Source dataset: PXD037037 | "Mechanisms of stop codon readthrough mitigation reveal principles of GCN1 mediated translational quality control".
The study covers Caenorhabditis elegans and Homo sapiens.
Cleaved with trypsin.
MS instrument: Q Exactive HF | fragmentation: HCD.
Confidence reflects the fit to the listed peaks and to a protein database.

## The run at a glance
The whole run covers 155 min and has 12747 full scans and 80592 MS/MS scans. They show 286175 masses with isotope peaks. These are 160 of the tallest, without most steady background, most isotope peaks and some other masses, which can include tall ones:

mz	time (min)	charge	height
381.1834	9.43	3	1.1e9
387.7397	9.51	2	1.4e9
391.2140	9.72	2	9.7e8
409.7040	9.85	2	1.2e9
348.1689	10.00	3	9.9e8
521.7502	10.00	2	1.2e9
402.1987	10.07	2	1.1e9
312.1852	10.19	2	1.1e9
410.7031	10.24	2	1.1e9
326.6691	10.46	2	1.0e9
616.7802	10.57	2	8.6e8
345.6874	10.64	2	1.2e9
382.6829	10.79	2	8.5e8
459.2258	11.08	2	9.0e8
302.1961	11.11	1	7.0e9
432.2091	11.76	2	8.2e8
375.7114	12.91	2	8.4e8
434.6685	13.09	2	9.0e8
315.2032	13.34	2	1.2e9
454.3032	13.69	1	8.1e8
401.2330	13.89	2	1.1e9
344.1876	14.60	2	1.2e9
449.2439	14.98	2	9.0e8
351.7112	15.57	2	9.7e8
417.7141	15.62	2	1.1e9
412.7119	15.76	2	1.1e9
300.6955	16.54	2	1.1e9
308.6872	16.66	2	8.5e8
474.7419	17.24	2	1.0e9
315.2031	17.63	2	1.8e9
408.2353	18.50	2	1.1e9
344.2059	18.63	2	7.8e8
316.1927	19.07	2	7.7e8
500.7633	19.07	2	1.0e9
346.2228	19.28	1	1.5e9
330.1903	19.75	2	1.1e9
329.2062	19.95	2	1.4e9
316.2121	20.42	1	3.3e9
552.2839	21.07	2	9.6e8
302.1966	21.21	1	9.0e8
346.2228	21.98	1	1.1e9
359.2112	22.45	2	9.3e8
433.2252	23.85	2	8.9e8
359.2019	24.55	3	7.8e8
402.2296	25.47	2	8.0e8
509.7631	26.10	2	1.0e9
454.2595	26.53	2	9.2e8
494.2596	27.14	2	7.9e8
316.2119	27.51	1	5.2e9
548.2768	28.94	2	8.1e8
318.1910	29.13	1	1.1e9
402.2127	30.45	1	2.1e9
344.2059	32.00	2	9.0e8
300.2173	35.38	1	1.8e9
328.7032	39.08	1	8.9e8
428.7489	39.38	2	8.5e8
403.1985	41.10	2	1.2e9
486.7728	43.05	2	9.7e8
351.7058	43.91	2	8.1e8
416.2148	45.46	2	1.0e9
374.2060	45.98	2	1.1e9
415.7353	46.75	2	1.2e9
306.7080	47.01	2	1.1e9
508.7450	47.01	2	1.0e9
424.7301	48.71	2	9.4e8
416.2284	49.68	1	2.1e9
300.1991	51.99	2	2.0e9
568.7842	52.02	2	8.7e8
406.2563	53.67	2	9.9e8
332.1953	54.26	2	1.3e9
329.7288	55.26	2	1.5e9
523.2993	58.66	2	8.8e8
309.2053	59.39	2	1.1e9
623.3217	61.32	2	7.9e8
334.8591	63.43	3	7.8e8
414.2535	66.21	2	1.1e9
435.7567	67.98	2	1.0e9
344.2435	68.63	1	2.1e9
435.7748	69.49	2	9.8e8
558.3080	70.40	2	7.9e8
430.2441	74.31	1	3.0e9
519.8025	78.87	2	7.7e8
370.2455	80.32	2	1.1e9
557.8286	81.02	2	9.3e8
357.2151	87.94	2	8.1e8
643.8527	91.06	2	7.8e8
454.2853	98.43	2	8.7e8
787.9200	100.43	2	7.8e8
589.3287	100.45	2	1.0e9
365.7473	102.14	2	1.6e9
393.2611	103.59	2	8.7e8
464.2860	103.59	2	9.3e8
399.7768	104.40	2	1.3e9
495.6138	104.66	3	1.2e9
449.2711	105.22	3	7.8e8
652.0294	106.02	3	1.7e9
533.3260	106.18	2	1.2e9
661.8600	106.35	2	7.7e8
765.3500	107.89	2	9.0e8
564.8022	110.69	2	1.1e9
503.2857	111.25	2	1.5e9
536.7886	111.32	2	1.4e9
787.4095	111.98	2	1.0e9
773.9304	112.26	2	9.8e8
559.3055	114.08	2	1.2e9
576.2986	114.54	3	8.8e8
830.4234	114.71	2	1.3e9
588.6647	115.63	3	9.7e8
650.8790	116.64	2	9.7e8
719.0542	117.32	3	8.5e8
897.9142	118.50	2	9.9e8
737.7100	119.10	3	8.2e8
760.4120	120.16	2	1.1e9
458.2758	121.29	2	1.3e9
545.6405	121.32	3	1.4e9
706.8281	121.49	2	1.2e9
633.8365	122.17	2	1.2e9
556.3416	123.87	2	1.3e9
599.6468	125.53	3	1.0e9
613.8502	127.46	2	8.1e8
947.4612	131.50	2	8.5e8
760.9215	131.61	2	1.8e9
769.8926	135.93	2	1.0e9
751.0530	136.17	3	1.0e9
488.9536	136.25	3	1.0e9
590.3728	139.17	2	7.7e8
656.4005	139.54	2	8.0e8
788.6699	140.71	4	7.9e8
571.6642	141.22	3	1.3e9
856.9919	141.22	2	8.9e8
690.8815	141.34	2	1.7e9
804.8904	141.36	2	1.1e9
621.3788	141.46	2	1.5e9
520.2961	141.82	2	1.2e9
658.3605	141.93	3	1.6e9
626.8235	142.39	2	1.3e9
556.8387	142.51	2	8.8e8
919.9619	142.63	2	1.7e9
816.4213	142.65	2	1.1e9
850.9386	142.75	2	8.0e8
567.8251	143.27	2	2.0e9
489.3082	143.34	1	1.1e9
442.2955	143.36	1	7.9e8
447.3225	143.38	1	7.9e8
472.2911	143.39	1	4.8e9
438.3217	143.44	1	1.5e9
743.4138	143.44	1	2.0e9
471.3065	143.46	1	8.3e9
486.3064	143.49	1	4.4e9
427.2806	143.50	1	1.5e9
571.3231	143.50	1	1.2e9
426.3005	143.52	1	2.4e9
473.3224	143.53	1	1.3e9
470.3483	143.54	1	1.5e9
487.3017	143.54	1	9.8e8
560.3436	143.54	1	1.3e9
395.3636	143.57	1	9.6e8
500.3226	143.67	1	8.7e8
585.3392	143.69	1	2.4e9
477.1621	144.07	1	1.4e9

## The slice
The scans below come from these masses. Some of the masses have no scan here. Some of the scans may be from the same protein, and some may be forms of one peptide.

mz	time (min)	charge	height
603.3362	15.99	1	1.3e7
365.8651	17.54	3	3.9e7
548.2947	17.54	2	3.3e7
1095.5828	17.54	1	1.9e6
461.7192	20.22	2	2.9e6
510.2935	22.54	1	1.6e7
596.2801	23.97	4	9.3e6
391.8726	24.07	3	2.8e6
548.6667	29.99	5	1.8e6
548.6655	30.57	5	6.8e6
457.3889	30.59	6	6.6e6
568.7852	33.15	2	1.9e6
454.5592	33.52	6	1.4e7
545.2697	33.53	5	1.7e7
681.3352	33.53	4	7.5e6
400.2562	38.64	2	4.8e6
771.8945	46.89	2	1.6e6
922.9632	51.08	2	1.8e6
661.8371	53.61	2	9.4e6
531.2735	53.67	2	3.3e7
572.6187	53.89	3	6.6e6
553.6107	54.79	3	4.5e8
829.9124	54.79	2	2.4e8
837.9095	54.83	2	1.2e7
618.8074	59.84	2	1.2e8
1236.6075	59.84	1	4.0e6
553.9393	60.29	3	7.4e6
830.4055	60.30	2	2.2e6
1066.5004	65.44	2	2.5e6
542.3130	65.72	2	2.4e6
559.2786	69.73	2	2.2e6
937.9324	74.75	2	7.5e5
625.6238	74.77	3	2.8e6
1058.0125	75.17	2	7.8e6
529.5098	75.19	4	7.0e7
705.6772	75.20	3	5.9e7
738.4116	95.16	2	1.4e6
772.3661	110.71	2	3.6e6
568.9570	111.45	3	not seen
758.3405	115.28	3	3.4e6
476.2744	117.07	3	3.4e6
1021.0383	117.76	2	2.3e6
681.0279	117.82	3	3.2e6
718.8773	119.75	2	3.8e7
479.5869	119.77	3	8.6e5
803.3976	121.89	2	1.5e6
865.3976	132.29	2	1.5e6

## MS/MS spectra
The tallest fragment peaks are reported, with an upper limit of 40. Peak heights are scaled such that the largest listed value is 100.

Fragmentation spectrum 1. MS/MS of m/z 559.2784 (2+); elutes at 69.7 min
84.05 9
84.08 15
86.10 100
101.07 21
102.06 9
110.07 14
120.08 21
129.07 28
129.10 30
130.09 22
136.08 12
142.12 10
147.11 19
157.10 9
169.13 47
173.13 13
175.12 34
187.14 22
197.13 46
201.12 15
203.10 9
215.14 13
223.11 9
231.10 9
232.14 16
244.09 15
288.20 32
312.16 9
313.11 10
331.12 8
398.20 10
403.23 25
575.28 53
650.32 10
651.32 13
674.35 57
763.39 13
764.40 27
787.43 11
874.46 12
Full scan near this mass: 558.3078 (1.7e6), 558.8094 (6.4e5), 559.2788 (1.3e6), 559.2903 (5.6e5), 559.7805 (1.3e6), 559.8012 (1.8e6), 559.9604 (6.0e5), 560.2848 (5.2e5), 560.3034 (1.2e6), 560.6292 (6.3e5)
Hits:
- GADSLVGDVER 99%
Source protein: Anamorsin homolog (T20B12.7, P41847)
Explained peaks: 84.05 -> immonium E-H2O; 86.10 -> immonium L/I; 101.07 -> a2; 102.06 -> immonium E; 129.07 -> b2; 129.10 -> internal VG-CO; 157.10 -> internal VG; 173.13 -> internal SL-CO; 175.12 -> y1; 201.12 -> internal SL; 244.09 -> b3; 313.11 -> b4-H2O; 331.12 -> b4; 403.23 -> y3; 575.28 -> y5; 674.35 -> y6; 787.43 -> y7; 874.46 -> y8

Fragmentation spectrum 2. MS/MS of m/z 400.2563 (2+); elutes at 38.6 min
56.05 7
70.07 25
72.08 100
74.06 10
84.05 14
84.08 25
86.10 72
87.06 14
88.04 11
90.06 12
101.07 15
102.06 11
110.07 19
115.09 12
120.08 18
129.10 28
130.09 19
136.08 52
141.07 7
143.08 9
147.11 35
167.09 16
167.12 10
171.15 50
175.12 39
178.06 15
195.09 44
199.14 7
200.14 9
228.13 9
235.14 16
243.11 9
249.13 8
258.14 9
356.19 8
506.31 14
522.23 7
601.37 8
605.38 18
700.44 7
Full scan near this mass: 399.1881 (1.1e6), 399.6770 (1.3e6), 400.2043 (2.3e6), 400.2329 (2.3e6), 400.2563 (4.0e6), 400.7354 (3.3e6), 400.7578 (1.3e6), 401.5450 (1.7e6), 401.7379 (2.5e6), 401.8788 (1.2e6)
Hits:
- VVQNLVK 85%
Source protein: Ras-related GTP-binding protein C (ragc-1, G5EGB3)
Explained peaks: 72.08 -> immonium V; 84.05 -> immonium Q-NH3; 84.08 -> immonium K-NH3; 86.10 -> immonium L/I; 87.06 -> immonium N; 101.07 -> immonium Q; 129.10 -> y1-H2O; 130.09 -> y1-NH3; 147.11 -> y1; 171.15 -> a2; 199.14 -> b2; 356.19 -> internal QNL; 601.37 -> y5; 700.44 -> y6

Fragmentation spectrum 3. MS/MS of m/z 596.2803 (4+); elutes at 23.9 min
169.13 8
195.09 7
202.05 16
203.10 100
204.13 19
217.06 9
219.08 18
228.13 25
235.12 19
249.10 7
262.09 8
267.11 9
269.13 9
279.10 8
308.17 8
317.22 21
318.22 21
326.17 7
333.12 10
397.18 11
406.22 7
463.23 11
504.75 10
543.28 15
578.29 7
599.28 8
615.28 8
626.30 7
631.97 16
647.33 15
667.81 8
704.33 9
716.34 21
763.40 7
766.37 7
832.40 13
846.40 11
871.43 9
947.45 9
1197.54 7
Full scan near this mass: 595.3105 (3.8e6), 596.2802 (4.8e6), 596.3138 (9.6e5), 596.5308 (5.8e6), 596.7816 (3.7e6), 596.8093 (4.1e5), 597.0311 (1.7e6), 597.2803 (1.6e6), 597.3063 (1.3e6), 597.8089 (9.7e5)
Hits:
- GVAM[Oxidation]NPVEHPHGGGNHQHIGHPS 85%
Source protein: Large ribosomal subunit protein uL2 (rpl-8, Q9XVF7)
Explained peaks: 195.09 -> internal HG; 203.10 -> y2; 219.08 -> internal AM[Oxidation]; 228.13 -> b3; 235.12 -> internal HP; 249.10 -> internal EH-H2O; 262.09 -> internal M[Oxidation]N; 267.11 -> internal EH; 308.17 -> internal HIG; 326.17 -> internal PVE; 333.12 -> internal AM[Oxidation]N; 397.18 -> y4; 463.23 -> internal PVEH; 504.75 -> y9-H2O++; 599.28 -> y12++; 631.97 -> y18+++; 647.33 -> y6; 667.81 -> y13++; 716.34 -> y14++; 947.45 -> y18++; 1197.54 -> y12

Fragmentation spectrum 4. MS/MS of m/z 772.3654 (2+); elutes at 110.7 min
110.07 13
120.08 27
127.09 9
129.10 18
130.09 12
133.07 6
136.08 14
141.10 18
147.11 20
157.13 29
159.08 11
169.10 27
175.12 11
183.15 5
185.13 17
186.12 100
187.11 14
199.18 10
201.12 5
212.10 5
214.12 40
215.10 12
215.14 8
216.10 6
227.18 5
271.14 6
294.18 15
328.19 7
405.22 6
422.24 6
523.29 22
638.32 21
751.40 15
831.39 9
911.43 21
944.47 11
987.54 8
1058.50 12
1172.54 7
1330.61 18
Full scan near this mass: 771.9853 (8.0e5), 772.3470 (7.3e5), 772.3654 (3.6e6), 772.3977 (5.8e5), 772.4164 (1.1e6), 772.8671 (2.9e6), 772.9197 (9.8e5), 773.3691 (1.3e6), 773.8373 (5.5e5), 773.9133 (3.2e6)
Hits:
- NVGTNFC[Carbamidomethyl]IDTQFK 99%
Source protein: Putative polypeptide N-acetylgalactosaminyltransferase 10 (gly-10, O45947)
Explained peaks: 120.08 -> immonium F; 129.10 -> y1-H2O; 130.09 -> y1-NH3; 147.11 -> y1; 159.08 -> internal GT; 186.12 -> a2; 214.12 -> b2; 216.10 -> internal TN; 271.14 -> b3; 294.18 -> y2; 405.22 -> y3-NH3; 422.24 -> y3; 523.29 -> y4; 638.32 -> y5; 751.40 -> y6; 911.43 -> y7; 1058.50 -> y8; 1172.54 -> y9; 1330.61 -> y11

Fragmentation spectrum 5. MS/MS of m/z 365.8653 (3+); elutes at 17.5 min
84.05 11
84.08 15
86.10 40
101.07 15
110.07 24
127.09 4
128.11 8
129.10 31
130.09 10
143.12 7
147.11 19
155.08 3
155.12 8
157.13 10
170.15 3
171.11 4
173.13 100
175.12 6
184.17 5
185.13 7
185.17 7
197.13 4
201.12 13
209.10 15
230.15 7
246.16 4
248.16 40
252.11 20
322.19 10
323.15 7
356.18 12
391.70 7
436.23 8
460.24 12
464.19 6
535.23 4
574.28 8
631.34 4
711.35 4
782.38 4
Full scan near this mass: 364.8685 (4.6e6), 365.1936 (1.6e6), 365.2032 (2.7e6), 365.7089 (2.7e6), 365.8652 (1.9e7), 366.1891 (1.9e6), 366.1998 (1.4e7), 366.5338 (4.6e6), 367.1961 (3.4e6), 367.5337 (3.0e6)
Hits:
- TVIAHNPDTK 99%
Source protein: Large ribosomal subunit protein uL2 (rpl-8, Q9XVF7)
Explained peaks: 84.08 -> immonium K-NH3; 86.10 -> immonium L/I; 110.07 -> immonium H; 129.10 -> y1-H2O; 130.09 -> y1-NH3; 147.11 -> y1; 157.13 -> internal IA-CO; 173.13 -> a2; 185.13 -> internal IA; 201.12 -> b2; 209.10 -> internal AH; 230.15 -> y2-H2O; 248.16 -> y2; 252.11 -> internal HN; 322.19 -> internal IAH; 323.15 -> internal AHN; 356.18 -> y6++; 391.70 -> y7++; 436.23 -> internal IAHN; 460.24 -> y4; 464.19 -> internal HNPD; 574.28 -> y5; 711.35 -> y6; 782.38 -> y7

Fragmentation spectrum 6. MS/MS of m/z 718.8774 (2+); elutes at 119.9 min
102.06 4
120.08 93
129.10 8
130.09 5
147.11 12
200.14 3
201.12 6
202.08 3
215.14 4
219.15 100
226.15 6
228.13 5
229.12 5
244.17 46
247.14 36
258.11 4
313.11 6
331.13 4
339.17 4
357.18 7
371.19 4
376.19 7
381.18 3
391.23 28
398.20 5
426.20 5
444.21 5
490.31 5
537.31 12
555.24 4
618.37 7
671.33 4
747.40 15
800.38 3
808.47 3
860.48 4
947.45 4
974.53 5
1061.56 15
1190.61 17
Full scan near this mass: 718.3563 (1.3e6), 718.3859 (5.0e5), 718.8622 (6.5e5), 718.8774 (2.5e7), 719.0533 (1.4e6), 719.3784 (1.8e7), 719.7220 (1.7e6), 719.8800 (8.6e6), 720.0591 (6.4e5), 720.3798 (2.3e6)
Hits:
- FVESNIEQVFPK 99%
Source protein: Chitin-binding domain protein cbd-1 (cbd-1, O45599)
Explained peaks: 102.06 -> immonium E; 120.08 -> immonium F; 129.10 -> y1-H2O; 130.09 -> y1-NH3; 147.11 -> y1; 200.14 -> internal NI-CO; 201.12 -> internal VE-CO; 202.08 -> internal SN; 219.15 -> a2; 226.15 -> y2-H2O; 228.13 -> internal NI; 229.12 -> internal VE; 244.17 -> y2; 247.14 -> b2; 258.11 -> internal EQ; 313.11 -> internal ESN-H2O; 331.13 -> internal ESN; 339.17 -> internal NIE-H2O; 357.18 -> internal NIE; 371.19 -> internal IEQ; 376.19 -> b3; 391.23 -> y3; 444.21 -> internal ESNI; 490.31 -> y4; 618.37 -> y5; 747.40 -> y6; 860.48 -> y7; 947.45 -> b8; 974.53 -> y8; 1061.56 -> y9; 1190.61 -> y10

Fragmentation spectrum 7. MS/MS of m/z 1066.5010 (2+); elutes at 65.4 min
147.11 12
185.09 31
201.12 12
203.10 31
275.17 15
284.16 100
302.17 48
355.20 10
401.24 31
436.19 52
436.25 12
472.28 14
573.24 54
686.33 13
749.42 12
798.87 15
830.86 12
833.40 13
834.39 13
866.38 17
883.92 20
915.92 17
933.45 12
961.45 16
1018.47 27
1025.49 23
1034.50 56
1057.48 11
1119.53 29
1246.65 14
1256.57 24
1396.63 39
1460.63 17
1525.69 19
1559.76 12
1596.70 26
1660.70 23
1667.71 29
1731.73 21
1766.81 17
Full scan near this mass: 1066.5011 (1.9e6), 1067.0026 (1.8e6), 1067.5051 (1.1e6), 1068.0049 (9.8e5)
Hits: not identified

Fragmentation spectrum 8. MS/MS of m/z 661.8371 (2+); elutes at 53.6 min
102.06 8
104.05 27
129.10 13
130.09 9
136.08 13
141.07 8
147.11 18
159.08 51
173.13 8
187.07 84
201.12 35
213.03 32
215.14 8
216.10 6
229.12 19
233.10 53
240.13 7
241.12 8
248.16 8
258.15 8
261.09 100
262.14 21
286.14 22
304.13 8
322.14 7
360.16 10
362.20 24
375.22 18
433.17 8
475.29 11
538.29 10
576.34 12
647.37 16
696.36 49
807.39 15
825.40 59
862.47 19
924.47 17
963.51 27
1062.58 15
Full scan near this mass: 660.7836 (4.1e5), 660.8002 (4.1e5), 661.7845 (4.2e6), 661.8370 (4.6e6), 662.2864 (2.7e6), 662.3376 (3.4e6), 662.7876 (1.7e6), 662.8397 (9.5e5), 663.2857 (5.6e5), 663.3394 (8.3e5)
Hits:
- MEVTSQATINTK 99%
Source protein: UPF0642 protein YBL028C (C49H3.3, Q9GYQ6)
Explained peaks: 102.06 -> immonium E; 104.05 -> immonium M; 129.10 -> y1-H2O; 130.09 -> y1-NH3; 147.11 -> y1; 233.10 -> a2; 248.16 -> y2; 261.09 -> b2; 360.16 -> b3; 362.20 -> y3; 475.29 -> y4; 576.34 -> y5; 647.37 -> y6; 862.47 -> y8; 963.51 -> y9; 1062.58 -> y10

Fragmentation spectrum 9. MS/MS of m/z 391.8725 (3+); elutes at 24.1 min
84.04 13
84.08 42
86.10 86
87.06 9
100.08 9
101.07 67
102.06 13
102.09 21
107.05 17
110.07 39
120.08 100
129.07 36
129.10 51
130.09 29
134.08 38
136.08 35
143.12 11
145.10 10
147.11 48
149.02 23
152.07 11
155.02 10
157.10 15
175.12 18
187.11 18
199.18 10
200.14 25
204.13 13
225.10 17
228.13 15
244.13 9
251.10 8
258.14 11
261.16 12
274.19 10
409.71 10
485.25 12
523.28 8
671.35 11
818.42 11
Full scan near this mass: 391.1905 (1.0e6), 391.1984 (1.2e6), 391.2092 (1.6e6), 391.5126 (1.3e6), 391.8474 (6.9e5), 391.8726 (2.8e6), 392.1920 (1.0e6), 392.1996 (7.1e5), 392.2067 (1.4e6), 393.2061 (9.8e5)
Hits:
- GAGGIFK[Carboxymethyl]SHNK 75%
Source protein: Large ribosomal subunit protein uL2 (rpl-8, Q9XVF7), if the peptide is right
Explained peaks: 84.08 -> immonium K-NH3; 86.10 -> immonium L/I; 87.06 -> immonium N; 101.07 -> a2; 110.07 -> immonium H; 120.08 -> immonium F; 129.07 -> b2; 129.10 -> y1-H2O; 130.09 -> y1-NH3; 147.11 -> y1; 225.10 -> b4-H2O; 228.13 -> internal GGI; 244.13 -> y2-NH3; 261.16 -> y2; 409.71 -> y6++; 485.25 -> y4; 523.28 -> y9++; 671.35 -> y5; 818.42 -> y6

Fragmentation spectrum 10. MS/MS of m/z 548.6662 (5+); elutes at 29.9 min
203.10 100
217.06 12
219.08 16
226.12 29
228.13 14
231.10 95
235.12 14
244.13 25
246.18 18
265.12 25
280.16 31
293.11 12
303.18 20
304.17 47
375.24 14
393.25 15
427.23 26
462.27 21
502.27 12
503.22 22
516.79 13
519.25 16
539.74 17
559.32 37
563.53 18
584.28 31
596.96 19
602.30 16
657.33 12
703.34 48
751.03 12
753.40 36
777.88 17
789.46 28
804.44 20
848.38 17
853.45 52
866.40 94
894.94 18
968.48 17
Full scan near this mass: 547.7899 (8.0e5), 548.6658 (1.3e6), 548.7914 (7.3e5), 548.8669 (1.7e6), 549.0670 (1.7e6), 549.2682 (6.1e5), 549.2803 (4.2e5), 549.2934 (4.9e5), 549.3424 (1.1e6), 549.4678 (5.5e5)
Against scan 3, the neutral mass is about 357.20 Da heavier. Recurring here: that scan's b3. Moved by the same mass, divided by the ion's charge: scan 3's y12++ to 777.88 (y15++ here), y14++ to 894.94 (y17++ here), y18+++ to 751.03 (y21+++ here).
Hits:
- GVAM[Oxidation]NPVEHPHGGGN[Deamidated]HQHIGHPSTVR 55%
- GVAM[Oxidation]NPVEHPHGGGNHQ[Deamidated]HIGHPSTVR 20%
Source protein: Large ribosomal subunit protein uL2 (rpl-8, Q9XVF7), if the peptide is right
Explained peaks, taking the likeliest candidate: 228.13 -> b3; 280.16 -> y5++; 375.24 -> y3; 462.27 -> y4; 502.27 -> y9++; 559.32 -> y5; 584.28 -> b11-H2O++; 596.96 -> y17+++; 751.03 -> y21+++; 753.40 -> y7; 777.88 -> y15++; 894.94 -> y17++

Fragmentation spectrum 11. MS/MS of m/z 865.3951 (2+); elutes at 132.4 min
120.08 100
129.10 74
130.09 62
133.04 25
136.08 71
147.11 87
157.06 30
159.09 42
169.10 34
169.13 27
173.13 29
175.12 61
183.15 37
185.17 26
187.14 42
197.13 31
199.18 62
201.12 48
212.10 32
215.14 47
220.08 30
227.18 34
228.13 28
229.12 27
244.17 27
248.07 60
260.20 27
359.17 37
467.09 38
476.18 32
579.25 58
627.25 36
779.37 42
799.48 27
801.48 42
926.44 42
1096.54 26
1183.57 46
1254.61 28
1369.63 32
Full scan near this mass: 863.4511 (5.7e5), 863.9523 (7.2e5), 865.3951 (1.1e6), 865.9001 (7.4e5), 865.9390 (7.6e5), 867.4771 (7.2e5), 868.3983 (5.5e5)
Hits:
- C[Carbamidomethyl]SLDASGLFSLGC[Carbamidomethyl]SQK 90%
Source protein: Chitin-binding domain protein cbd-1 (cbd-1, O45599)
Explained peaks: 120.08 -> immonium F; 129.10 -> y1-H2O; 130.09 -> y1-NH3; 133.04 -> a1; 147.11 -> y1; 220.08 -> a2; 248.07 -> b2; 476.18 -> b4; 579.25 -> y5; 779.37 -> y7; 926.44 -> y8; 1096.54 -> y10; 1183.57 -> y11; 1254.61 -> y12; 1369.63 -> y13

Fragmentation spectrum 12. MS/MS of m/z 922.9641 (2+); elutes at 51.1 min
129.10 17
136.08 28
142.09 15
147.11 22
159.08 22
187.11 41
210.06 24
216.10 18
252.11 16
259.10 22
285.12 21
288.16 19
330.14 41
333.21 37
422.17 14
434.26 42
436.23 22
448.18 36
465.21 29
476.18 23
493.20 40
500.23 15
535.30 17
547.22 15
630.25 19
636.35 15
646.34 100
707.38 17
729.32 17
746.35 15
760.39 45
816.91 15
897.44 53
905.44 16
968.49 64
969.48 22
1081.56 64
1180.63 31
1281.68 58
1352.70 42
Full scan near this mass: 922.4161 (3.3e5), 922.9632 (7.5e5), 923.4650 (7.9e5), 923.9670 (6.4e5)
Hits:
- ASGNYATVIAHNPDTK[Carboxymethyl]K 75%
Source protein: Large ribosomal subunit protein uL2 (rpl-8, Q9XVF7), if the peptide is right
Explained peaks: 129.10 -> y1-H2O; 136.08 -> immonium Y; 147.11 -> y1; 159.08 -> b2; 216.10 -> b3; 252.11 -> internal HN; 259.10 -> internal SGN; 288.16 -> internal TK[Carboxymethyl]; 330.14 -> b4; 333.21 -> y2; 422.17 -> internal SGNY; 434.26 -> y3; 436.23 -> internal IAHN; 465.21 -> a5; 476.18 -> b5-NH3; 493.20 -> b5; 500.23 -> internal PDTK[Carboxymethyl]; 547.22 -> b6-NH3; 646.34 -> y5; 746.35 -> b8-H2O; 760.39 -> y6; 897.44 -> y7; 968.49 -> y8; 1081.56 -> y9; 1180.63 -> y10; 1281.68 -> y11; 1352.70 -> y12

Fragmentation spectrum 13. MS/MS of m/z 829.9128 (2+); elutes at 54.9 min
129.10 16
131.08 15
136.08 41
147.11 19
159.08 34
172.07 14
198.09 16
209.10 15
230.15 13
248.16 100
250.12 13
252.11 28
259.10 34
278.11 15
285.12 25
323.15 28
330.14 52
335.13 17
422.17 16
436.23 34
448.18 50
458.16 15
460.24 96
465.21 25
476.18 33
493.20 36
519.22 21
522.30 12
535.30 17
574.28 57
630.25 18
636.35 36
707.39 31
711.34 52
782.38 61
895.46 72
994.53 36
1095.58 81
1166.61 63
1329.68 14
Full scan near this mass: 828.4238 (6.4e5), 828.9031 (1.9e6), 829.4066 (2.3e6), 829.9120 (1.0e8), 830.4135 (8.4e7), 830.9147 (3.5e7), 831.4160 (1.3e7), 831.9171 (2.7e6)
Against scan 5, this peptide measures about 563.24 Da heavier. Shared peaks include that scan's y1, y2, y4, y5, y6 and y7.
Hits:
- ASGNYATVIAHNPDTK 99%
Source protein: Large ribosomal subunit protein uL2 (rpl-8, Q9XVF7)
Explained peaks: 129.10 -> y1-H2O; 131.08 -> a2; 136.08 -> immonium Y; 147.11 -> y1; 159.08 -> b2; 172.07 -> internal GN; 198.09 -> b3-H2O; 209.10 -> internal AH; 230.15 -> y2-H2O; 248.16 -> y2; 250.12 -> internal NY-CO; 252.11 -> internal HN; 259.10 -> internal SGN; 278.11 -> internal NY; 323.15 -> internal AHN; 330.14 -> b4; 335.13 -> internal GNY; 422.17 -> internal SGNY; 436.23 -> internal IAHN; 460.24 -> y4; 465.21 -> a5; 476.18 -> b5-NH3; 493.20 -> b5; 574.28 -> y5; 711.34 -> y6; 782.38 -> y7; 895.46 -> y8; 994.53 -> y9; 1095.58 -> y10; 1166.61 -> y11; 1329.68 -> y12

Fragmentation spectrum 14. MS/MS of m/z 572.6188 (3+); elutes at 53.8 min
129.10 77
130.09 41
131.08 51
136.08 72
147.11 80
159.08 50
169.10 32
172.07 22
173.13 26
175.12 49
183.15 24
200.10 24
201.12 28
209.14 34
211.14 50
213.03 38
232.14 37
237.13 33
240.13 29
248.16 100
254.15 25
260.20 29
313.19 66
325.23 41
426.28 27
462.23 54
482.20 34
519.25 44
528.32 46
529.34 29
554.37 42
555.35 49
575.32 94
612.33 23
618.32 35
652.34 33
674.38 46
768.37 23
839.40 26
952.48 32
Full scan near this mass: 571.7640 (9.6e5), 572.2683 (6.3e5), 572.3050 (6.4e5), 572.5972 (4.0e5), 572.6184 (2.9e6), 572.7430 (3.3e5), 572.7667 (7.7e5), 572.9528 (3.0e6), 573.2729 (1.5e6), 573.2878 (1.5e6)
Hits:
- ASGNYATVIAH[Carbamidomethyl]NPDTK 35%
Source protein: Large ribosomal subunit protein uL2 (rpl-8, Q9XVF7), if the peptide is right
Explained peaks: 129.10 -> y1-H2O; 130.09 -> y1-NH3; 131.08 -> a2; 136.08 -> immonium Y; 147.11 -> y1; 159.08 -> b2; 248.16 -> y2; 612.33 -> y11++; 768.37 -> y6; 839.40 -> y7; 952.48 -> y8

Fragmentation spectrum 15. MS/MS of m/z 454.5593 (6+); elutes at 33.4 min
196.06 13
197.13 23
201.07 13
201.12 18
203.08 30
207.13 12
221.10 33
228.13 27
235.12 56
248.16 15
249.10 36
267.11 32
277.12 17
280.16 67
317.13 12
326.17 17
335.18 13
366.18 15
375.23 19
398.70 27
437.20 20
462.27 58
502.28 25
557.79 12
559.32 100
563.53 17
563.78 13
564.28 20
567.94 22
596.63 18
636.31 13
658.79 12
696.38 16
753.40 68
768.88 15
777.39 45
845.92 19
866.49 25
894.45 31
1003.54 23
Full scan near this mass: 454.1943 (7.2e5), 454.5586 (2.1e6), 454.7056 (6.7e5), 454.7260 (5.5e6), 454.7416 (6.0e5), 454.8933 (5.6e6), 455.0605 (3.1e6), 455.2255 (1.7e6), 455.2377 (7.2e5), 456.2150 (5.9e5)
Hits:
- GVAMNPVEHPHGGGNHQHIGHPSTVR 90%
Source protein: Large ribosomal subunit protein uL2 (rpl-8, Q9XVF7)
Explained peaks: 197.13 -> internal PV; 201.12 -> internal TV; 203.08 -> internal AM; 207.13 -> internal HP-CO; 228.13 -> b3; 235.12 -> internal HP; 249.10 -> internal EH-H2O; 267.11 -> internal EH; 280.16 -> y5++; 317.13 -> internal AMN; 326.17 -> internal PVE; 366.18 -> internal VEH; 375.23 -> y3; 462.27 -> y4; 557.79 -> y10-NH3++; 559.32 -> y5; 564.28 -> y16+++; 596.63 -> y17+++; 696.38 -> y6; 753.40 -> y7; 768.88 -> y15-NH3++; 777.39 -> y15++; 845.92 -> y16++; 866.49 -> y8; 894.45 -> y17++; 1003.54 -> y9

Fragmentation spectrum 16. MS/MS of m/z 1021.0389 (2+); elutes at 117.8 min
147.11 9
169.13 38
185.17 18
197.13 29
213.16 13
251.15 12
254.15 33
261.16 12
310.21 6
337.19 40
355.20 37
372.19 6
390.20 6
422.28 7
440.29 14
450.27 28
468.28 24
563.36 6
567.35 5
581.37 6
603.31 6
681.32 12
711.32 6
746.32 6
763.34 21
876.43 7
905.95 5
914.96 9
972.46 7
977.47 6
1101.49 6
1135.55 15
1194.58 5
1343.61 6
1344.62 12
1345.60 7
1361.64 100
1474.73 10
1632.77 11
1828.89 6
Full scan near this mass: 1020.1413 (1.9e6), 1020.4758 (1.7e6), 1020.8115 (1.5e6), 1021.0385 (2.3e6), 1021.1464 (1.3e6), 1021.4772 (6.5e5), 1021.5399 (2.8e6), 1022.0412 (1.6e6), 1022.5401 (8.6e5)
Hits:
- IVPVGTLPEGTTIC[Carbamidomethyl]NVENK 99%
Source protein: Large ribosomal subunit protein uL2 (rpl-8, Q9XVF7)
Explained peaks: 147.11 -> y1; 169.13 -> internal VP-CO; 185.17 -> a2; 197.13 -> internal VP; 213.16 -> b2; 254.15 -> internal PVG; 261.16 -> y2; 310.21 -> b3; 355.20 -> internal PVGT; 372.19 -> y3-H2O; 390.20 -> y3; 468.28 -> internal PVGTL; 567.35 -> b6; 603.31 -> y5; 681.32 -> y12++; 746.32 -> y6-NH3; 763.34 -> y6; 876.43 -> y7; 905.95 -> y17-H2O++; 914.96 -> y17++; 977.47 -> y8; 1135.55 -> y10; 1343.61 -> y12-H2O; 1344.62 -> y12-NH3; 1361.64 -> y12; 1474.73 -> y13; 1632.77 -> y15; 1828.89 -> y17

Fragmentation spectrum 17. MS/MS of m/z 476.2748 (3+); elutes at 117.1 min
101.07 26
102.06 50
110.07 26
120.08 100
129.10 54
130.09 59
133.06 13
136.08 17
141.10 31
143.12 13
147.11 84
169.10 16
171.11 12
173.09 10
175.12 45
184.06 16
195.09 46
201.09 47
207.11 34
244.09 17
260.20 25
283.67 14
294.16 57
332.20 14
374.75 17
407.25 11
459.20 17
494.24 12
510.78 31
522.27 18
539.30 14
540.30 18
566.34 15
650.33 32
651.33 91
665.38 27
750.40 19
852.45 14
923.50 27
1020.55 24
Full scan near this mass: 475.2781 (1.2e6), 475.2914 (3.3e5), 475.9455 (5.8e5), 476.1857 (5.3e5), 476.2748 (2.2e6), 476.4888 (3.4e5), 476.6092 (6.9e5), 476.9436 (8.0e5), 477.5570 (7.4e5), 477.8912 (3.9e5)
Hits:
- PALRQPLEDFLK 99%
Source protein: Putative polypeptide N-acetylgalactosaminyltransferase 10 (gly-10, O45947)
Explained peaks: 101.07 -> immonium Q; 102.06 -> immonium E; 120.08 -> immonium F; 129.10 -> y1-H2O; 130.09 -> y1-NH3; 141.10 -> a2; 147.11 -> y1; 169.10 -> b2; 260.20 -> y2; 283.67 -> b5++; 332.20 -> b6++; 510.78 -> b9++; 566.34 -> b5; 651.33 -> y5; 665.38 -> y11++; 1020.55 -> b9

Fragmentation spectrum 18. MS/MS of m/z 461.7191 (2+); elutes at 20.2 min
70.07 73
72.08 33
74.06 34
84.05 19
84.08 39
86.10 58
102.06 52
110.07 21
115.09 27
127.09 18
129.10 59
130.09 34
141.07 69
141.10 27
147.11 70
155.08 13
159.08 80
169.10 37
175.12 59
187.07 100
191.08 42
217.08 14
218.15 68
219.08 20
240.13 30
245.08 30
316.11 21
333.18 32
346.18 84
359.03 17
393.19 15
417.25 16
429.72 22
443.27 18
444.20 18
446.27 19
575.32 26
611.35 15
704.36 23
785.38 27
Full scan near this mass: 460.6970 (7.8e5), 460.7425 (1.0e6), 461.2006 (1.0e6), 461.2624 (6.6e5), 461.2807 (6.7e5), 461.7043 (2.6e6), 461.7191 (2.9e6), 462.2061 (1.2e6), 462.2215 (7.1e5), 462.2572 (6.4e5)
Hits:
- M[Oxidation]AEELASR 99%
Source protein: Large ribosomal subunit protein bL9m (mrpl-9, Q95X39)
Explained peaks: 84.05 -> immonium E-H2O; 86.10 -> immonium L/I; 102.06 -> immonium E; 155.08 -> b2-CH4SO; 175.12 -> y1; 191.08 -> a2; 219.08 -> b2; 429.72 -> prec-CH4SO++; 446.27 -> y4; 575.32 -> y5; 704.36 -> y6

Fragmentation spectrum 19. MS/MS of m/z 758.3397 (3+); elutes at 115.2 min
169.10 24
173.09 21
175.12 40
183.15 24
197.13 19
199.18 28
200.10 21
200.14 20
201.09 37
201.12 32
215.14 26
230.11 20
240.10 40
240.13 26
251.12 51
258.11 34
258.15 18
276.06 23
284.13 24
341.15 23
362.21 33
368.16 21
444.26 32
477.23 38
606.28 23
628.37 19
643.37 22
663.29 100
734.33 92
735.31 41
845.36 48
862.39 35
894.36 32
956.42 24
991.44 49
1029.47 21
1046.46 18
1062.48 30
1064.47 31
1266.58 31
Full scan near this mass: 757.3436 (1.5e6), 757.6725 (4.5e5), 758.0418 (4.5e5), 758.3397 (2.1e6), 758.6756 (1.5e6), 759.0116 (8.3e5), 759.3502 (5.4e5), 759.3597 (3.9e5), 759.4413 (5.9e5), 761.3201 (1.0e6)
Hits:
- MFEQTGAELGFAEQAGEDSQK 99%
Source protein: Puromycin-sensitive aminopeptidase (pam-1, Q4TT88)
Explained peaks: 173.09 -> y3-NH3++; 200.10 -> internal QA; 201.09 -> internal AE; 230.11 -> y4-H2O++; 240.10 -> internal EQ-H2O; 251.12 -> a2; 258.11 -> internal EQ; 258.15 -> y2-NH3; 362.21 -> y3; 477.23 -> y4; 606.28 -> y5; 663.29 -> y6; 734.33 -> y7; 845.36 -> y8-NH3; 862.39 -> y8; 894.36 -> b8; 991.44 -> y9; 1046.46 -> b10-H2O; 1062.48 -> y10; 1064.47 -> b10; 1266.58 -> y12

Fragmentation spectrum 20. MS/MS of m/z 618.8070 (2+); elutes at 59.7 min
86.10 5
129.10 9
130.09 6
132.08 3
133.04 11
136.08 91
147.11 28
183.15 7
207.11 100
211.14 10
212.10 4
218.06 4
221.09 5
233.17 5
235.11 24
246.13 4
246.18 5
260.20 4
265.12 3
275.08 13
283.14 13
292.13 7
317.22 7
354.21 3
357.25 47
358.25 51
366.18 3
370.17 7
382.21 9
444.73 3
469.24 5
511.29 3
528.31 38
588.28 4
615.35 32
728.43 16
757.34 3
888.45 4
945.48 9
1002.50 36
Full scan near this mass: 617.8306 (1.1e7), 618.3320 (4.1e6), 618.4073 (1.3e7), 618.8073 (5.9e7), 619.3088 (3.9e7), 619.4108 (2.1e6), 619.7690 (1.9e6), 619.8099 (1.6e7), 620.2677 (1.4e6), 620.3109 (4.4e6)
Hits:
- AYGGC[Carbamidomethyl]LSPNAVK 99%
Source protein: Large ribosomal subunit protein eL34 (rpl-34, A3QMC5)
Explained peaks: 86.10 -> immonium L/I; 129.10 -> y1-H2O; 130.09 -> y1-NH3; 133.04 -> immonium C(cam); 136.08 -> immonium Y; 147.11 -> y1; 207.11 -> a2; 212.10 -> internal PN; 218.06 -> internal GC[Carbamidomethyl]; 221.09 -> internal YG; 235.11 -> b2; 246.18 -> y2; 275.08 -> internal GGC[Carbamidomethyl]; 283.14 -> internal PNA; 292.13 -> b3; 317.22 -> y3; 370.17 -> internal SPNA; 382.21 -> internal PNAV; 444.73 -> y8++; 511.29 -> y5-NH3; 528.31 -> y5; 615.35 -> y6; 728.43 -> y7; 888.45 -> y8; 945.48 -> y9; 1002.50 -> y10

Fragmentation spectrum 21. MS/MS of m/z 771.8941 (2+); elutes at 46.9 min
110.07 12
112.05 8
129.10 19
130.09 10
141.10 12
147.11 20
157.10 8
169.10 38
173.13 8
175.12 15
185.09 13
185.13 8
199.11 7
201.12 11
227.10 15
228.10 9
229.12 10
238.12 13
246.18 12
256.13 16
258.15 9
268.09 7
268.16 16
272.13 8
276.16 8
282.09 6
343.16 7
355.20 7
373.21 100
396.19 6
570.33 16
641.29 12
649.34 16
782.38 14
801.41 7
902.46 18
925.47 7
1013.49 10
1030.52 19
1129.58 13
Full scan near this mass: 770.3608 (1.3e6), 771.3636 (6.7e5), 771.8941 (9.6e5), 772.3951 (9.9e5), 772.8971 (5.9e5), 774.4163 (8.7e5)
Hits:
- ASSPAVQTNSNIPEK 99%
Source protein: Signal transducing adapter molecule 1 (stam-1, O01498)
Explained peaks: 129.10 -> y1-H2O; 130.09 -> y1-NH3; 141.10 -> internal PA-CO; 147.11 -> y1; 157.10 -> internal SP-CO; 169.10 -> internal PA; 185.09 -> internal SP; 199.11 -> internal PE-CO; 227.10 -> internal PE; 228.10 -> b3-H2O; 238.12 -> internal SPA-H2O; 256.13 -> internal SPA; 258.15 -> y2-H2O; 268.16 -> internal PAV; 272.13 -> internal SSP; 276.16 -> y2; 343.16 -> b4; 355.20 -> y3-H2O; 373.21 -> y3; 396.19 -> b5-H2O; 649.34 -> y12++; 801.41 -> y7; 902.46 -> y8; 1013.49 -> y9-NH3; 1030.52 -> y9; 1129.58 -> y10

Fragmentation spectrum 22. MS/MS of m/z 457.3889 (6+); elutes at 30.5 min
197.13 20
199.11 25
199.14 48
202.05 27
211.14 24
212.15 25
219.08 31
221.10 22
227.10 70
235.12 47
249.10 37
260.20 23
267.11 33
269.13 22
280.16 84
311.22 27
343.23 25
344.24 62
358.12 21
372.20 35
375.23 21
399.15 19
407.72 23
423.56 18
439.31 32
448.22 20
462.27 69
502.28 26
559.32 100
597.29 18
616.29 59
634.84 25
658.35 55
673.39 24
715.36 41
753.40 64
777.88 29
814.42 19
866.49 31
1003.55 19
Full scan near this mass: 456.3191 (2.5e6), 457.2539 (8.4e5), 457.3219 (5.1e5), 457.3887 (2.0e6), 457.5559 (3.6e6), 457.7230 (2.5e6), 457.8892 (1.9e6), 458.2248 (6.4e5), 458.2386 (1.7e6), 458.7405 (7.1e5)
Relative to scan 15, the neutral mass is about 16.98 Da heavier. The peaks in common include scan 15's y3, y4, y5, y5++, y7, y8 and y9.
Hits:
- GVAM[Oxidation]NPVEHPHGGGN[Deamidated]HQHIGHPSTVR 55%
- GVAMNP[Oxidation]VEHPHGGGN[Deamidated]HQHIGHPSTVR 5%
- GVAMNPVEHP[Oxidation]HGGGN[Deamidated]HQHIGHPSTVR 5%
Source protein: Large ribosomal subunit protein uL2 (rpl-8, Q9XVF7), if the peptide is right
Explained peaks, taking the likeliest candidate: 280.16 -> y5++; 375.23 -> y3; 423.56 -> y11+++; 462.27 -> y4; 502.28 -> y9++; 559.32 -> y5; 634.84 -> y11++; 753.40 -> y7; 777.88 -> y15++; 866.49 -> y8; 1003.55 -> y9

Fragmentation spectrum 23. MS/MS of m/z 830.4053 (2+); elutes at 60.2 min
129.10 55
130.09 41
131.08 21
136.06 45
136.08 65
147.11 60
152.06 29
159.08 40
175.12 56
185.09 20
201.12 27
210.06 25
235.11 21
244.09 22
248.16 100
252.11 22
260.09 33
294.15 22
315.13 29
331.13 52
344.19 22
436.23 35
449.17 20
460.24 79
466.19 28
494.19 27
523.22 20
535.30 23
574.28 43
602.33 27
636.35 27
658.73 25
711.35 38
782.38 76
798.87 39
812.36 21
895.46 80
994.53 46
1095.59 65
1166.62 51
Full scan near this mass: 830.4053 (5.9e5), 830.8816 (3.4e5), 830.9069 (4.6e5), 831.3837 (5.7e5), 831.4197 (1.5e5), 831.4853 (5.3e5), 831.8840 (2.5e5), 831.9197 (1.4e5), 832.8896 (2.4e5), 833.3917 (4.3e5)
Compared with scan 13, the neutral mass is about 0.99 Da heavier. Recurring here: scan 13's y4, y5, y6, y7, y8, y9, y10 and y11. Moved by the same mass: scan 13's b4 to 331.13, b5 to 494.19.
Hits:
- ASGN[Deamidated]YATVIAHNPDTK 95%
Source protein: Large ribosomal subunit protein uL2 (rpl-8, Q9XVF7)
Explained peaks: 129.10 -> y1-H2O; 130.09 -> y1-NH3; 131.08 -> a2; 136.08 -> immonium Y; 147.11 -> y1; 159.08 -> b2; 201.12 -> internal TV; 235.11 -> internal YA; 248.16 -> y2; 252.11 -> internal HN; 260.09 -> internal SGN[Deamidated]; 331.13 -> b4; 436.23 -> internal IAHN; 460.24 -> y4; 466.19 -> a5; 494.19 -> b5; 574.28 -> y5; 711.35 -> y6; 782.38 -> y7; 895.46 -> y8; 994.53 -> y9; 1095.59 -> y10; 1166.62 -> y11

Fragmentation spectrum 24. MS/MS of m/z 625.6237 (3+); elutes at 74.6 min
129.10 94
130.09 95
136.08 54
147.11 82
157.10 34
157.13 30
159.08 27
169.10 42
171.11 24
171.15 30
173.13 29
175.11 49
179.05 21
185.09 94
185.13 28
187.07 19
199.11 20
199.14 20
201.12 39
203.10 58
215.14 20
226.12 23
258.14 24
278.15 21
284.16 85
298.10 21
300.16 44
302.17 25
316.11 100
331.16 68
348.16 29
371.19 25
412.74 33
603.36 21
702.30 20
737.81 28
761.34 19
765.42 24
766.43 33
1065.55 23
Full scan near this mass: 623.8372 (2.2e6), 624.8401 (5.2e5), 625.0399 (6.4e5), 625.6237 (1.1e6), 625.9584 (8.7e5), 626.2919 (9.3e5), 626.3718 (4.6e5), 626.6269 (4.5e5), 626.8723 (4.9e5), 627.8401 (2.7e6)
Hits:
- TTVVAAEGM[Oxidation]HTGQFIHC[Carbamidomethyl] 85%
Source protein: Large ribosomal subunit protein uL2 (rpl-8, Q9XVF7)
Explained peaks: 175.11 -> a2; 179.05 -> y1; 185.09 -> b2-H2O; 203.10 -> b2; 284.16 -> b3-H2O; 298.10 -> y2-H2O; 302.17 -> b3; 316.11 -> y2; 371.19 -> internal VAAE; 702.30 -> y12++; 737.81 -> y13++; 761.34 -> y6

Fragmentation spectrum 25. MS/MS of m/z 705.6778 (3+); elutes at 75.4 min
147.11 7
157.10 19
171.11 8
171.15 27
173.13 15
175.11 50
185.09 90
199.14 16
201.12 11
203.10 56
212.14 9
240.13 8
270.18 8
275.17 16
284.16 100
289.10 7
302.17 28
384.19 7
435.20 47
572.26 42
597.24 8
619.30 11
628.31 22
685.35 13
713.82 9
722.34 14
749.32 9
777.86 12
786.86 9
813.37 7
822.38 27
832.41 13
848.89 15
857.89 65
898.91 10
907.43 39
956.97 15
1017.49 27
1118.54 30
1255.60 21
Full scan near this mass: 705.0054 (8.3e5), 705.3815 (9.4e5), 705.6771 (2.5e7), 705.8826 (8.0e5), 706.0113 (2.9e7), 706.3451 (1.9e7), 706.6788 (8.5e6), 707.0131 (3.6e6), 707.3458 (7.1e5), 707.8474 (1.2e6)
Against scan 24, the neutral mass is about 240.16 Da heavier. Recurring here: that scan's b2 and b3. Shifted by that mass, divided by the ion's charge: that scan's y12++ to 822.38 (y15++ here), y13++ to 857.89 (y16++ here).
Hits:
- TTVVAAEGMHTGQFIHC[Carbamidomethyl]GAK 99%
Source protein: Large ribosomal subunit protein uL2 (rpl-8, Q9XVF7)
Explained peaks: 147.11 -> y1; 171.11 -> internal VA; 171.15 -> internal VV-CO; 175.11 -> a2; 185.09 -> b2-H2O; 199.14 -> internal VV; 201.12 -> y2-NH3; 203.10 -> b2; 270.18 -> internal VVA; 275.17 -> y3; 284.16 -> b3-H2O; 289.10 -> internal C[Carbamidomethyl]GA; 302.17 -> b3; 435.20 -> y4; 572.26 -> y5; 619.30 -> y11-H2O++; 628.31 -> y11++; 685.35 -> y6; 713.82 -> y13-NH3++; 722.34 -> y13++; 777.86 -> y14-H2O++; 786.86 -> y14++; 813.37 -> y15-H2O++; 822.38 -> y15++; 832.41 -> y7; 848.89 -> y16-H2O++; 857.89 -> y16++; 898.91 -> y17-NH3++; 907.43 -> y17++; 956.97 -> y18++; 1017.49 -> y9; 1118.54 -> y10; 1255.60 -> y11

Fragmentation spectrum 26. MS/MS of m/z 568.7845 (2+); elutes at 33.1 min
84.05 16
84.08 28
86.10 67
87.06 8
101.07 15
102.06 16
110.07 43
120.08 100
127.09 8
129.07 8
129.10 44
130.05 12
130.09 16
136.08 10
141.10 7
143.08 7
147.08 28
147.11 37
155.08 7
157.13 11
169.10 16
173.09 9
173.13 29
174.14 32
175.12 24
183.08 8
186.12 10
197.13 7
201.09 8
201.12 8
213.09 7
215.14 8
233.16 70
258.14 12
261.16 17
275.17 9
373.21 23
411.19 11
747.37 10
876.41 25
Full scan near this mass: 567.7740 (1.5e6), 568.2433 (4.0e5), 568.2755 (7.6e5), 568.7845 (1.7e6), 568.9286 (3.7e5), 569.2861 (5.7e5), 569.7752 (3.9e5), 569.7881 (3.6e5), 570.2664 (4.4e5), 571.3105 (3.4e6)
Hits:
- FLEENTQQK 98%
Source protein: ILEI/PANDER domain-containing protein (famp-1, Q688B0)
Explained peaks: 84.05 -> immonium E-H2O; 84.08 -> immonium K-NH3; 86.10 -> immonium L/I; 87.06 -> immonium N; 101.07 -> immonium Q; 102.06 -> immonium E; 120.08 -> immonium F; 129.10 -> y1-H2O; 130.09 -> y1-NH3; 147.11 -> y1; 233.16 -> a2; 258.14 -> y2-NH3; 261.16 -> b2; 275.17 -> y2; 747.37 -> y6; 876.41 -> y7

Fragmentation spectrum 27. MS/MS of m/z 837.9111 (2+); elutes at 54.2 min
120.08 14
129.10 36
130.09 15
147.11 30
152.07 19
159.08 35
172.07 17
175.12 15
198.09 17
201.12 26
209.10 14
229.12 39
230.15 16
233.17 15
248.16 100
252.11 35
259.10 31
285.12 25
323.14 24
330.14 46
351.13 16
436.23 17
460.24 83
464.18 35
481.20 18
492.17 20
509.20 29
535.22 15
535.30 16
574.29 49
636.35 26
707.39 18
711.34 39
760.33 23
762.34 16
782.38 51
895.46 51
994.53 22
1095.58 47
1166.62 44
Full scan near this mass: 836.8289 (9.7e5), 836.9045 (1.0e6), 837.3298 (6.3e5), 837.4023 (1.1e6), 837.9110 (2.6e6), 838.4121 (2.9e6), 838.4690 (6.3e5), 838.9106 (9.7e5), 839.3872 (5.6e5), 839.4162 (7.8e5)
Hits: not identified

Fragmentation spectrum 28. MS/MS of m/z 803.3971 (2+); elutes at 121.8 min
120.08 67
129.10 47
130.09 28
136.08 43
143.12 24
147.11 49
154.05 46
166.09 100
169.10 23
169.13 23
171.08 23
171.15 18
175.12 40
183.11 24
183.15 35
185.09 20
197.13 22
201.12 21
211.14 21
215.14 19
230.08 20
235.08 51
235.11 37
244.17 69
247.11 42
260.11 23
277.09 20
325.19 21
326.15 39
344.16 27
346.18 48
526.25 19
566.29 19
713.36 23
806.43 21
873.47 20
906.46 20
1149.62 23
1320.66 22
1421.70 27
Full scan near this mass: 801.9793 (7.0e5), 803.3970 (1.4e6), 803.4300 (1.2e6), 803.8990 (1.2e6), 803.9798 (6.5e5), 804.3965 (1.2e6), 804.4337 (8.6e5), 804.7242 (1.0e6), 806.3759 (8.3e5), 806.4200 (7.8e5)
Hits:
- VM[Oxidation]ETTTTLFSNFAK 90%
Source protein: Esterase cest-33 (cest-33, Q07085)
Explained peaks: 120.08 -> immonium F; 129.10 -> y1-H2O; 130.09 -> y1-NH3; 147.11 -> y1; 183.11 -> b2-CH4SO; 201.12 -> y2-NH3; 247.11 -> b2; 566.29 -> y5; 713.36 -> y6

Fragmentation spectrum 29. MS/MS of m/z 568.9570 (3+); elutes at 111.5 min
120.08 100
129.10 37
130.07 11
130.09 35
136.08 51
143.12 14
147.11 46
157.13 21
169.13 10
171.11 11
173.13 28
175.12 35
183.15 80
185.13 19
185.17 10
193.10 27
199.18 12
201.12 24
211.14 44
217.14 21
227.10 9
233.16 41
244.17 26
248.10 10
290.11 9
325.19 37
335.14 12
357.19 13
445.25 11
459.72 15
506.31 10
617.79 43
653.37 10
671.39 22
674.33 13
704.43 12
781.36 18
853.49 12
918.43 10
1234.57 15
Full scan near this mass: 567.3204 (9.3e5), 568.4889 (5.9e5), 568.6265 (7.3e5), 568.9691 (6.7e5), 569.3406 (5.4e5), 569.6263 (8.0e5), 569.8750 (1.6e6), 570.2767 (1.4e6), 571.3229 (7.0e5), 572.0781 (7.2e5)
Hits:
- FIPISGTAHC[Carbamidomethyl]DFAIR 90%
Source protein: Esterase cest-33 (cest-33, Q07085)
Explained peaks: 120.08 -> immonium F; 175.12 -> y1; 233.16 -> a2; 459.72 -> y7++; 506.31 -> y4; 617.79 -> y11++; 674.33 -> y12++; 781.36 -> y6; 918.43 -> y7; 1234.57 -> y11

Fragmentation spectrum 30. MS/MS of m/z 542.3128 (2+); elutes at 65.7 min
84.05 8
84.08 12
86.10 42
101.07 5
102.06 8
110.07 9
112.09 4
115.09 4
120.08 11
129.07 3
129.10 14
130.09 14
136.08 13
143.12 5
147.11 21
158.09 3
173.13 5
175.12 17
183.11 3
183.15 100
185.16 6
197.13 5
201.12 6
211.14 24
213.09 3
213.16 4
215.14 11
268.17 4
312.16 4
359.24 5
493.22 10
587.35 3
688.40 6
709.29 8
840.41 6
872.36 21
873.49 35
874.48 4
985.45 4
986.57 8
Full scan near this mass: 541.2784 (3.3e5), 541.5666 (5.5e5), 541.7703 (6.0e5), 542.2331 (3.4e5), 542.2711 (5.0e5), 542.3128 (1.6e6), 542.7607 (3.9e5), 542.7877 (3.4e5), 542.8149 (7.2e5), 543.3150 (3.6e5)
Hits:
- PIGQTVEAIR 99%
Source protein: Puromycin-sensitive aminopeptidase (pam-1, Q4TT88)
Explained peaks: 84.05 -> immonium E-H2O; 86.10 -> immonium L/I; 101.07 -> immonium Q; 102.06 -> immonium E; 112.09 -> immonium R-NH3; 158.09 -> y1-NH3; 173.13 -> internal TV-CO; 175.12 -> y1; 183.11 -> internal TV-H2O; 183.15 -> a2; 201.12 -> internal TV; 211.14 -> b2; 268.17 -> b3; 359.24 -> y3; 587.35 -> y5; 688.40 -> y6; 873.49 -> y8; 986.57 -> y9

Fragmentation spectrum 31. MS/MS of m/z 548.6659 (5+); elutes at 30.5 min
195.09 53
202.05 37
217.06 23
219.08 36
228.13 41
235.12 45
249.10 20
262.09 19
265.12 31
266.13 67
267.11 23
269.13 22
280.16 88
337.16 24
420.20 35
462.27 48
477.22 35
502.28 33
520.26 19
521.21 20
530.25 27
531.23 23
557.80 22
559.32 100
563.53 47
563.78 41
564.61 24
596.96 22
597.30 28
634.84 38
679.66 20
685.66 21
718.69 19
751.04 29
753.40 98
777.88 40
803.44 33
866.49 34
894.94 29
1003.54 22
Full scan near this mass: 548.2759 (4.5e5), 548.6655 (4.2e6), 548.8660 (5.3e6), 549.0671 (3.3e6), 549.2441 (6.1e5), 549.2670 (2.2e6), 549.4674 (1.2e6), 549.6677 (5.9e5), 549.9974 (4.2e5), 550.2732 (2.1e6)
Against scan 15, this peptide measures about 16.98 Da heavier. Recurring here: that scan's b3, y4, y5, y5++, y7, y8 and y9.
Hits:
- GVAM[Oxidation]NPVEHPHGGGN[Deamidated]HQHIGHPSTVR 60%
- GVAMNP[Oxidation]VEHPHGGGN[Deamidated]HQHIGHPSTVR 20%
- GVAMNPVEH[Oxidation]PHGGGN[Deamidated]HQHIGHPSTVR 10%
Source protein: Large ribosomal subunit protein uL2 (rpl-8, Q9XVF7)
Explained peaks, taking the likeliest candidate: 195.09 -> internal HG; 219.08 -> internal AM[Oxidation]; 228.13 -> b3; 235.12 -> internal HP; 249.10 -> internal EH-H2O; 262.09 -> internal M[Oxidation]N; 266.13 -> internal HQ; 267.11 -> internal EH; 280.16 -> y5++; 462.27 -> y4; 502.28 -> y9++; 557.80 -> y10-NH3++; 559.32 -> y5; 564.61 -> y16+++; 596.96 -> y17+++; 597.30 -> y17+++ M+1; 634.84 -> y11++; 685.66 -> y19+++; 718.69 -> y20+++; 751.04 -> y21+++; 753.40 -> y7; 777.88 -> y15++; 866.49 -> y8; 894.94 -> y17++; 1003.54 -> y9

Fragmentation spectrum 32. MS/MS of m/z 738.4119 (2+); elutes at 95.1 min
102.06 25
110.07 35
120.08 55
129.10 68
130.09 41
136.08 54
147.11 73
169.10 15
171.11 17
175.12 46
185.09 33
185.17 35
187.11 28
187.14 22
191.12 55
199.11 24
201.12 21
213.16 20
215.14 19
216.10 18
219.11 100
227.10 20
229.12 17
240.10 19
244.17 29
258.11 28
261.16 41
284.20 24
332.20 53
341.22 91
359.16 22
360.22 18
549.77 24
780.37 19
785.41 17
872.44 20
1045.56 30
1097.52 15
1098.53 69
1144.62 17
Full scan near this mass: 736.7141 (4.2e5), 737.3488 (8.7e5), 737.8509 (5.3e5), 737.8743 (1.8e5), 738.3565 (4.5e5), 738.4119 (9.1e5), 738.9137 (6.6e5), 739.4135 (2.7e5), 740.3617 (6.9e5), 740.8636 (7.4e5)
Hits:
- AFLVEEQK[Carboxymethyl]IVNK 70%
Source protein: Large ribosomal subunit protein eL34 (rpl-34, A3QMC5), if the peptide is right
Explained peaks: 102.06 -> immonium E; 120.08 -> immonium F; 129.10 -> y1-H2O; 130.09 -> y1-NH3; 147.11 -> y1; 191.12 -> a2; 219.11 -> b2; 261.16 -> y2; 332.20 -> b3; 360.22 -> y3; 1045.56 -> y8; 1144.62 -> y9

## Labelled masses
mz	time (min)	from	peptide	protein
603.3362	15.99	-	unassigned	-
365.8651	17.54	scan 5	TVIAHNPDTK	rpl-8
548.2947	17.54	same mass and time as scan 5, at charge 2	TVIAHNPDTK	rpl-8
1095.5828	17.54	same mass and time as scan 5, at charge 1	TVIAHNPDTK	rpl-8
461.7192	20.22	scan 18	M[Oxidation]AEELASR	mrpl-9
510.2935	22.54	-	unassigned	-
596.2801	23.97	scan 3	GVAM[Oxidation]NPVEHPHGGGNHQHIGHPS	rpl-8
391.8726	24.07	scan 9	GAGGIFK[Carboxymethyl]SHNK (uncertain)	rpl-8, if the peptide is right
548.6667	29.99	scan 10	GVAM[Oxidation]NPVEHPHGGGN[Deamidated]HQHIGHPSTVR (uncertain)	rpl-8, if the peptide is right
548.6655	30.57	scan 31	GVAM[Oxidation]NPVEHPHGGGN[Deamidated]HQHIGHPSTVR (site uncertain)	rpl-8
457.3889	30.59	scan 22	GVAM[Oxidation]NPVEHPHGGGN[Deamidated]HQHIGHPSTVR (uncertain)	rpl-8, if the peptide is right
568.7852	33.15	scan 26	FLEENTQQK	famp-1
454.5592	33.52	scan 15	GVAMNPVEHPHGGGNHQHIGHPSTVR	rpl-8
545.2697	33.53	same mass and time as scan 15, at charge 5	GVAMNPVEHPHGGGNHQHIGHPSTVR	rpl-8
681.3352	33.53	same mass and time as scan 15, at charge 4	GVAMNPVEHPHGGGNHQHIGHPSTVR	rpl-8
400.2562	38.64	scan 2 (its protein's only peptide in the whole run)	VVQNLVK	ragc-1 (rests on one peptide)
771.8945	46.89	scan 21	ASSPAVQTNSNIPEK	stam-1
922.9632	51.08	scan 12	ASGNYATVIAHNPDTK[Carboxymethyl]K (uncertain)	rpl-8, if the peptide is right
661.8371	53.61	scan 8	MEVTSQATINTK	C49H3.3
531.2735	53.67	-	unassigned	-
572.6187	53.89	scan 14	ASGNYATVIAH[Carbamidomethyl]NPDTK (only a guess)	rpl-8, if the peptide is right
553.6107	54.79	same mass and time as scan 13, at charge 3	ASGNYATVIAHNPDTK	rpl-8
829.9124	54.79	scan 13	ASGNYATVIAHNPDTK	rpl-8
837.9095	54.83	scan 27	unassigned	-
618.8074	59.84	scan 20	AYGGC[Carbamidomethyl]LSPNAVK	rpl-34
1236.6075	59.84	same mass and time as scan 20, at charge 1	AYGGC[Carbamidomethyl]LSPNAVK	rpl-34
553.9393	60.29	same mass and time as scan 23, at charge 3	ASGN[Deamidated]YATVIAHNPDTK	rpl-8
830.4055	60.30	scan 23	ASGN[Deamidated]YATVIAHNPDTK	rpl-8
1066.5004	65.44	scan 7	unassigned	-
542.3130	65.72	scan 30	PIGQTVEAIR	pam-1
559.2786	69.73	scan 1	GADSLVGDVER	T20B12.7
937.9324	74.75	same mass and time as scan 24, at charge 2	TTVVAAEGM[Oxidation]HTGQFIHC[Carbamidomethyl]	rpl-8
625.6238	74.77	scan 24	TTVVAAEGM[Oxidation]HTGQFIHC[Carbamidomethyl]	rpl-8
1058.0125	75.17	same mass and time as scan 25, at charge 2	TTVVAAEGMHTGQFIHC[Carbamidomethyl]GAK	rpl-8
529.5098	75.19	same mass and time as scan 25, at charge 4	TTVVAAEGMHTGQFIHC[Carbamidomethyl]GAK	rpl-8
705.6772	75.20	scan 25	TTVVAAEGMHTGQFIHC[Carbamidomethyl]GAK	rpl-8
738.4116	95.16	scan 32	AFLVEEQK[Carboxymethyl]IVNK (uncertain)	rpl-34, if the peptide is right
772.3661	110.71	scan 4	NVGTNFC[Carbamidomethyl]IDTQFK	gly-10
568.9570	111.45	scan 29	FIPISGTAHC[Carbamidomethyl]DFAIR	cest-33
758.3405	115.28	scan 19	MFEQTGAELGFAEQAGEDSQK	pam-1
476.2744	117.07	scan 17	PALRQPLEDFLK	gly-10
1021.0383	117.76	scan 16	IVPVGTLPEGTTIC[Carbamidomethyl]NVENK	rpl-8
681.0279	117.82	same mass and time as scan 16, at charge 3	IVPVGTLPEGTTIC[Carbamidomethyl]NVENK	rpl-8
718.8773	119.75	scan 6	FVESNIEQVFPK	cbd-1
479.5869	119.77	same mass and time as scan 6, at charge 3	FVESNIEQVFPK	cbd-1
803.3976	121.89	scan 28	VM[Oxidation]ETTTTLFSNFAK	cest-33
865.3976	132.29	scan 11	C[Carbamidomethyl]SLDASGLFSLGC[Carbamidomethyl]SQK	cbd-1

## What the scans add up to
- Scans 3, 5, 13, 15, 16, 23, 24, 25 and 31: 7 peptides of Large ribosomal subunit protein uL2 (rpl-8, Q9XVF7). These scans cover residues 74-93, 101-119, 129-144 and 201-226 of its 260 residues. Scans 9, 10, 12, 14 and 22 may belong here too.
- Scans 4 and 17: 2 peptides of Putative polypeptide N-acetylgalactosaminyltransferase 10 (gly-10, O45947). These scans cover residues 264-275 and 542-554 of its 684 residues.
- Scans 6 and 11: 2 peptides of Chitin-binding domain protein cbd-1 (cbd-1, O45599). These scans cover residues 493-504 and 692-707 of its 1319 residues.
- Scans 19 and 30: 2 peptides of Puromycin-sensitive aminopeptidase (pam-1, Q4TT88). These scans cover residues 708-728 and 917-926 of its 948 residues.
- Scans 28 and 29: 2 peptides of Esterase cest-33 (cest-33, Q07085). These scans cover residues 230-244 and 471-484 of its 554 residues.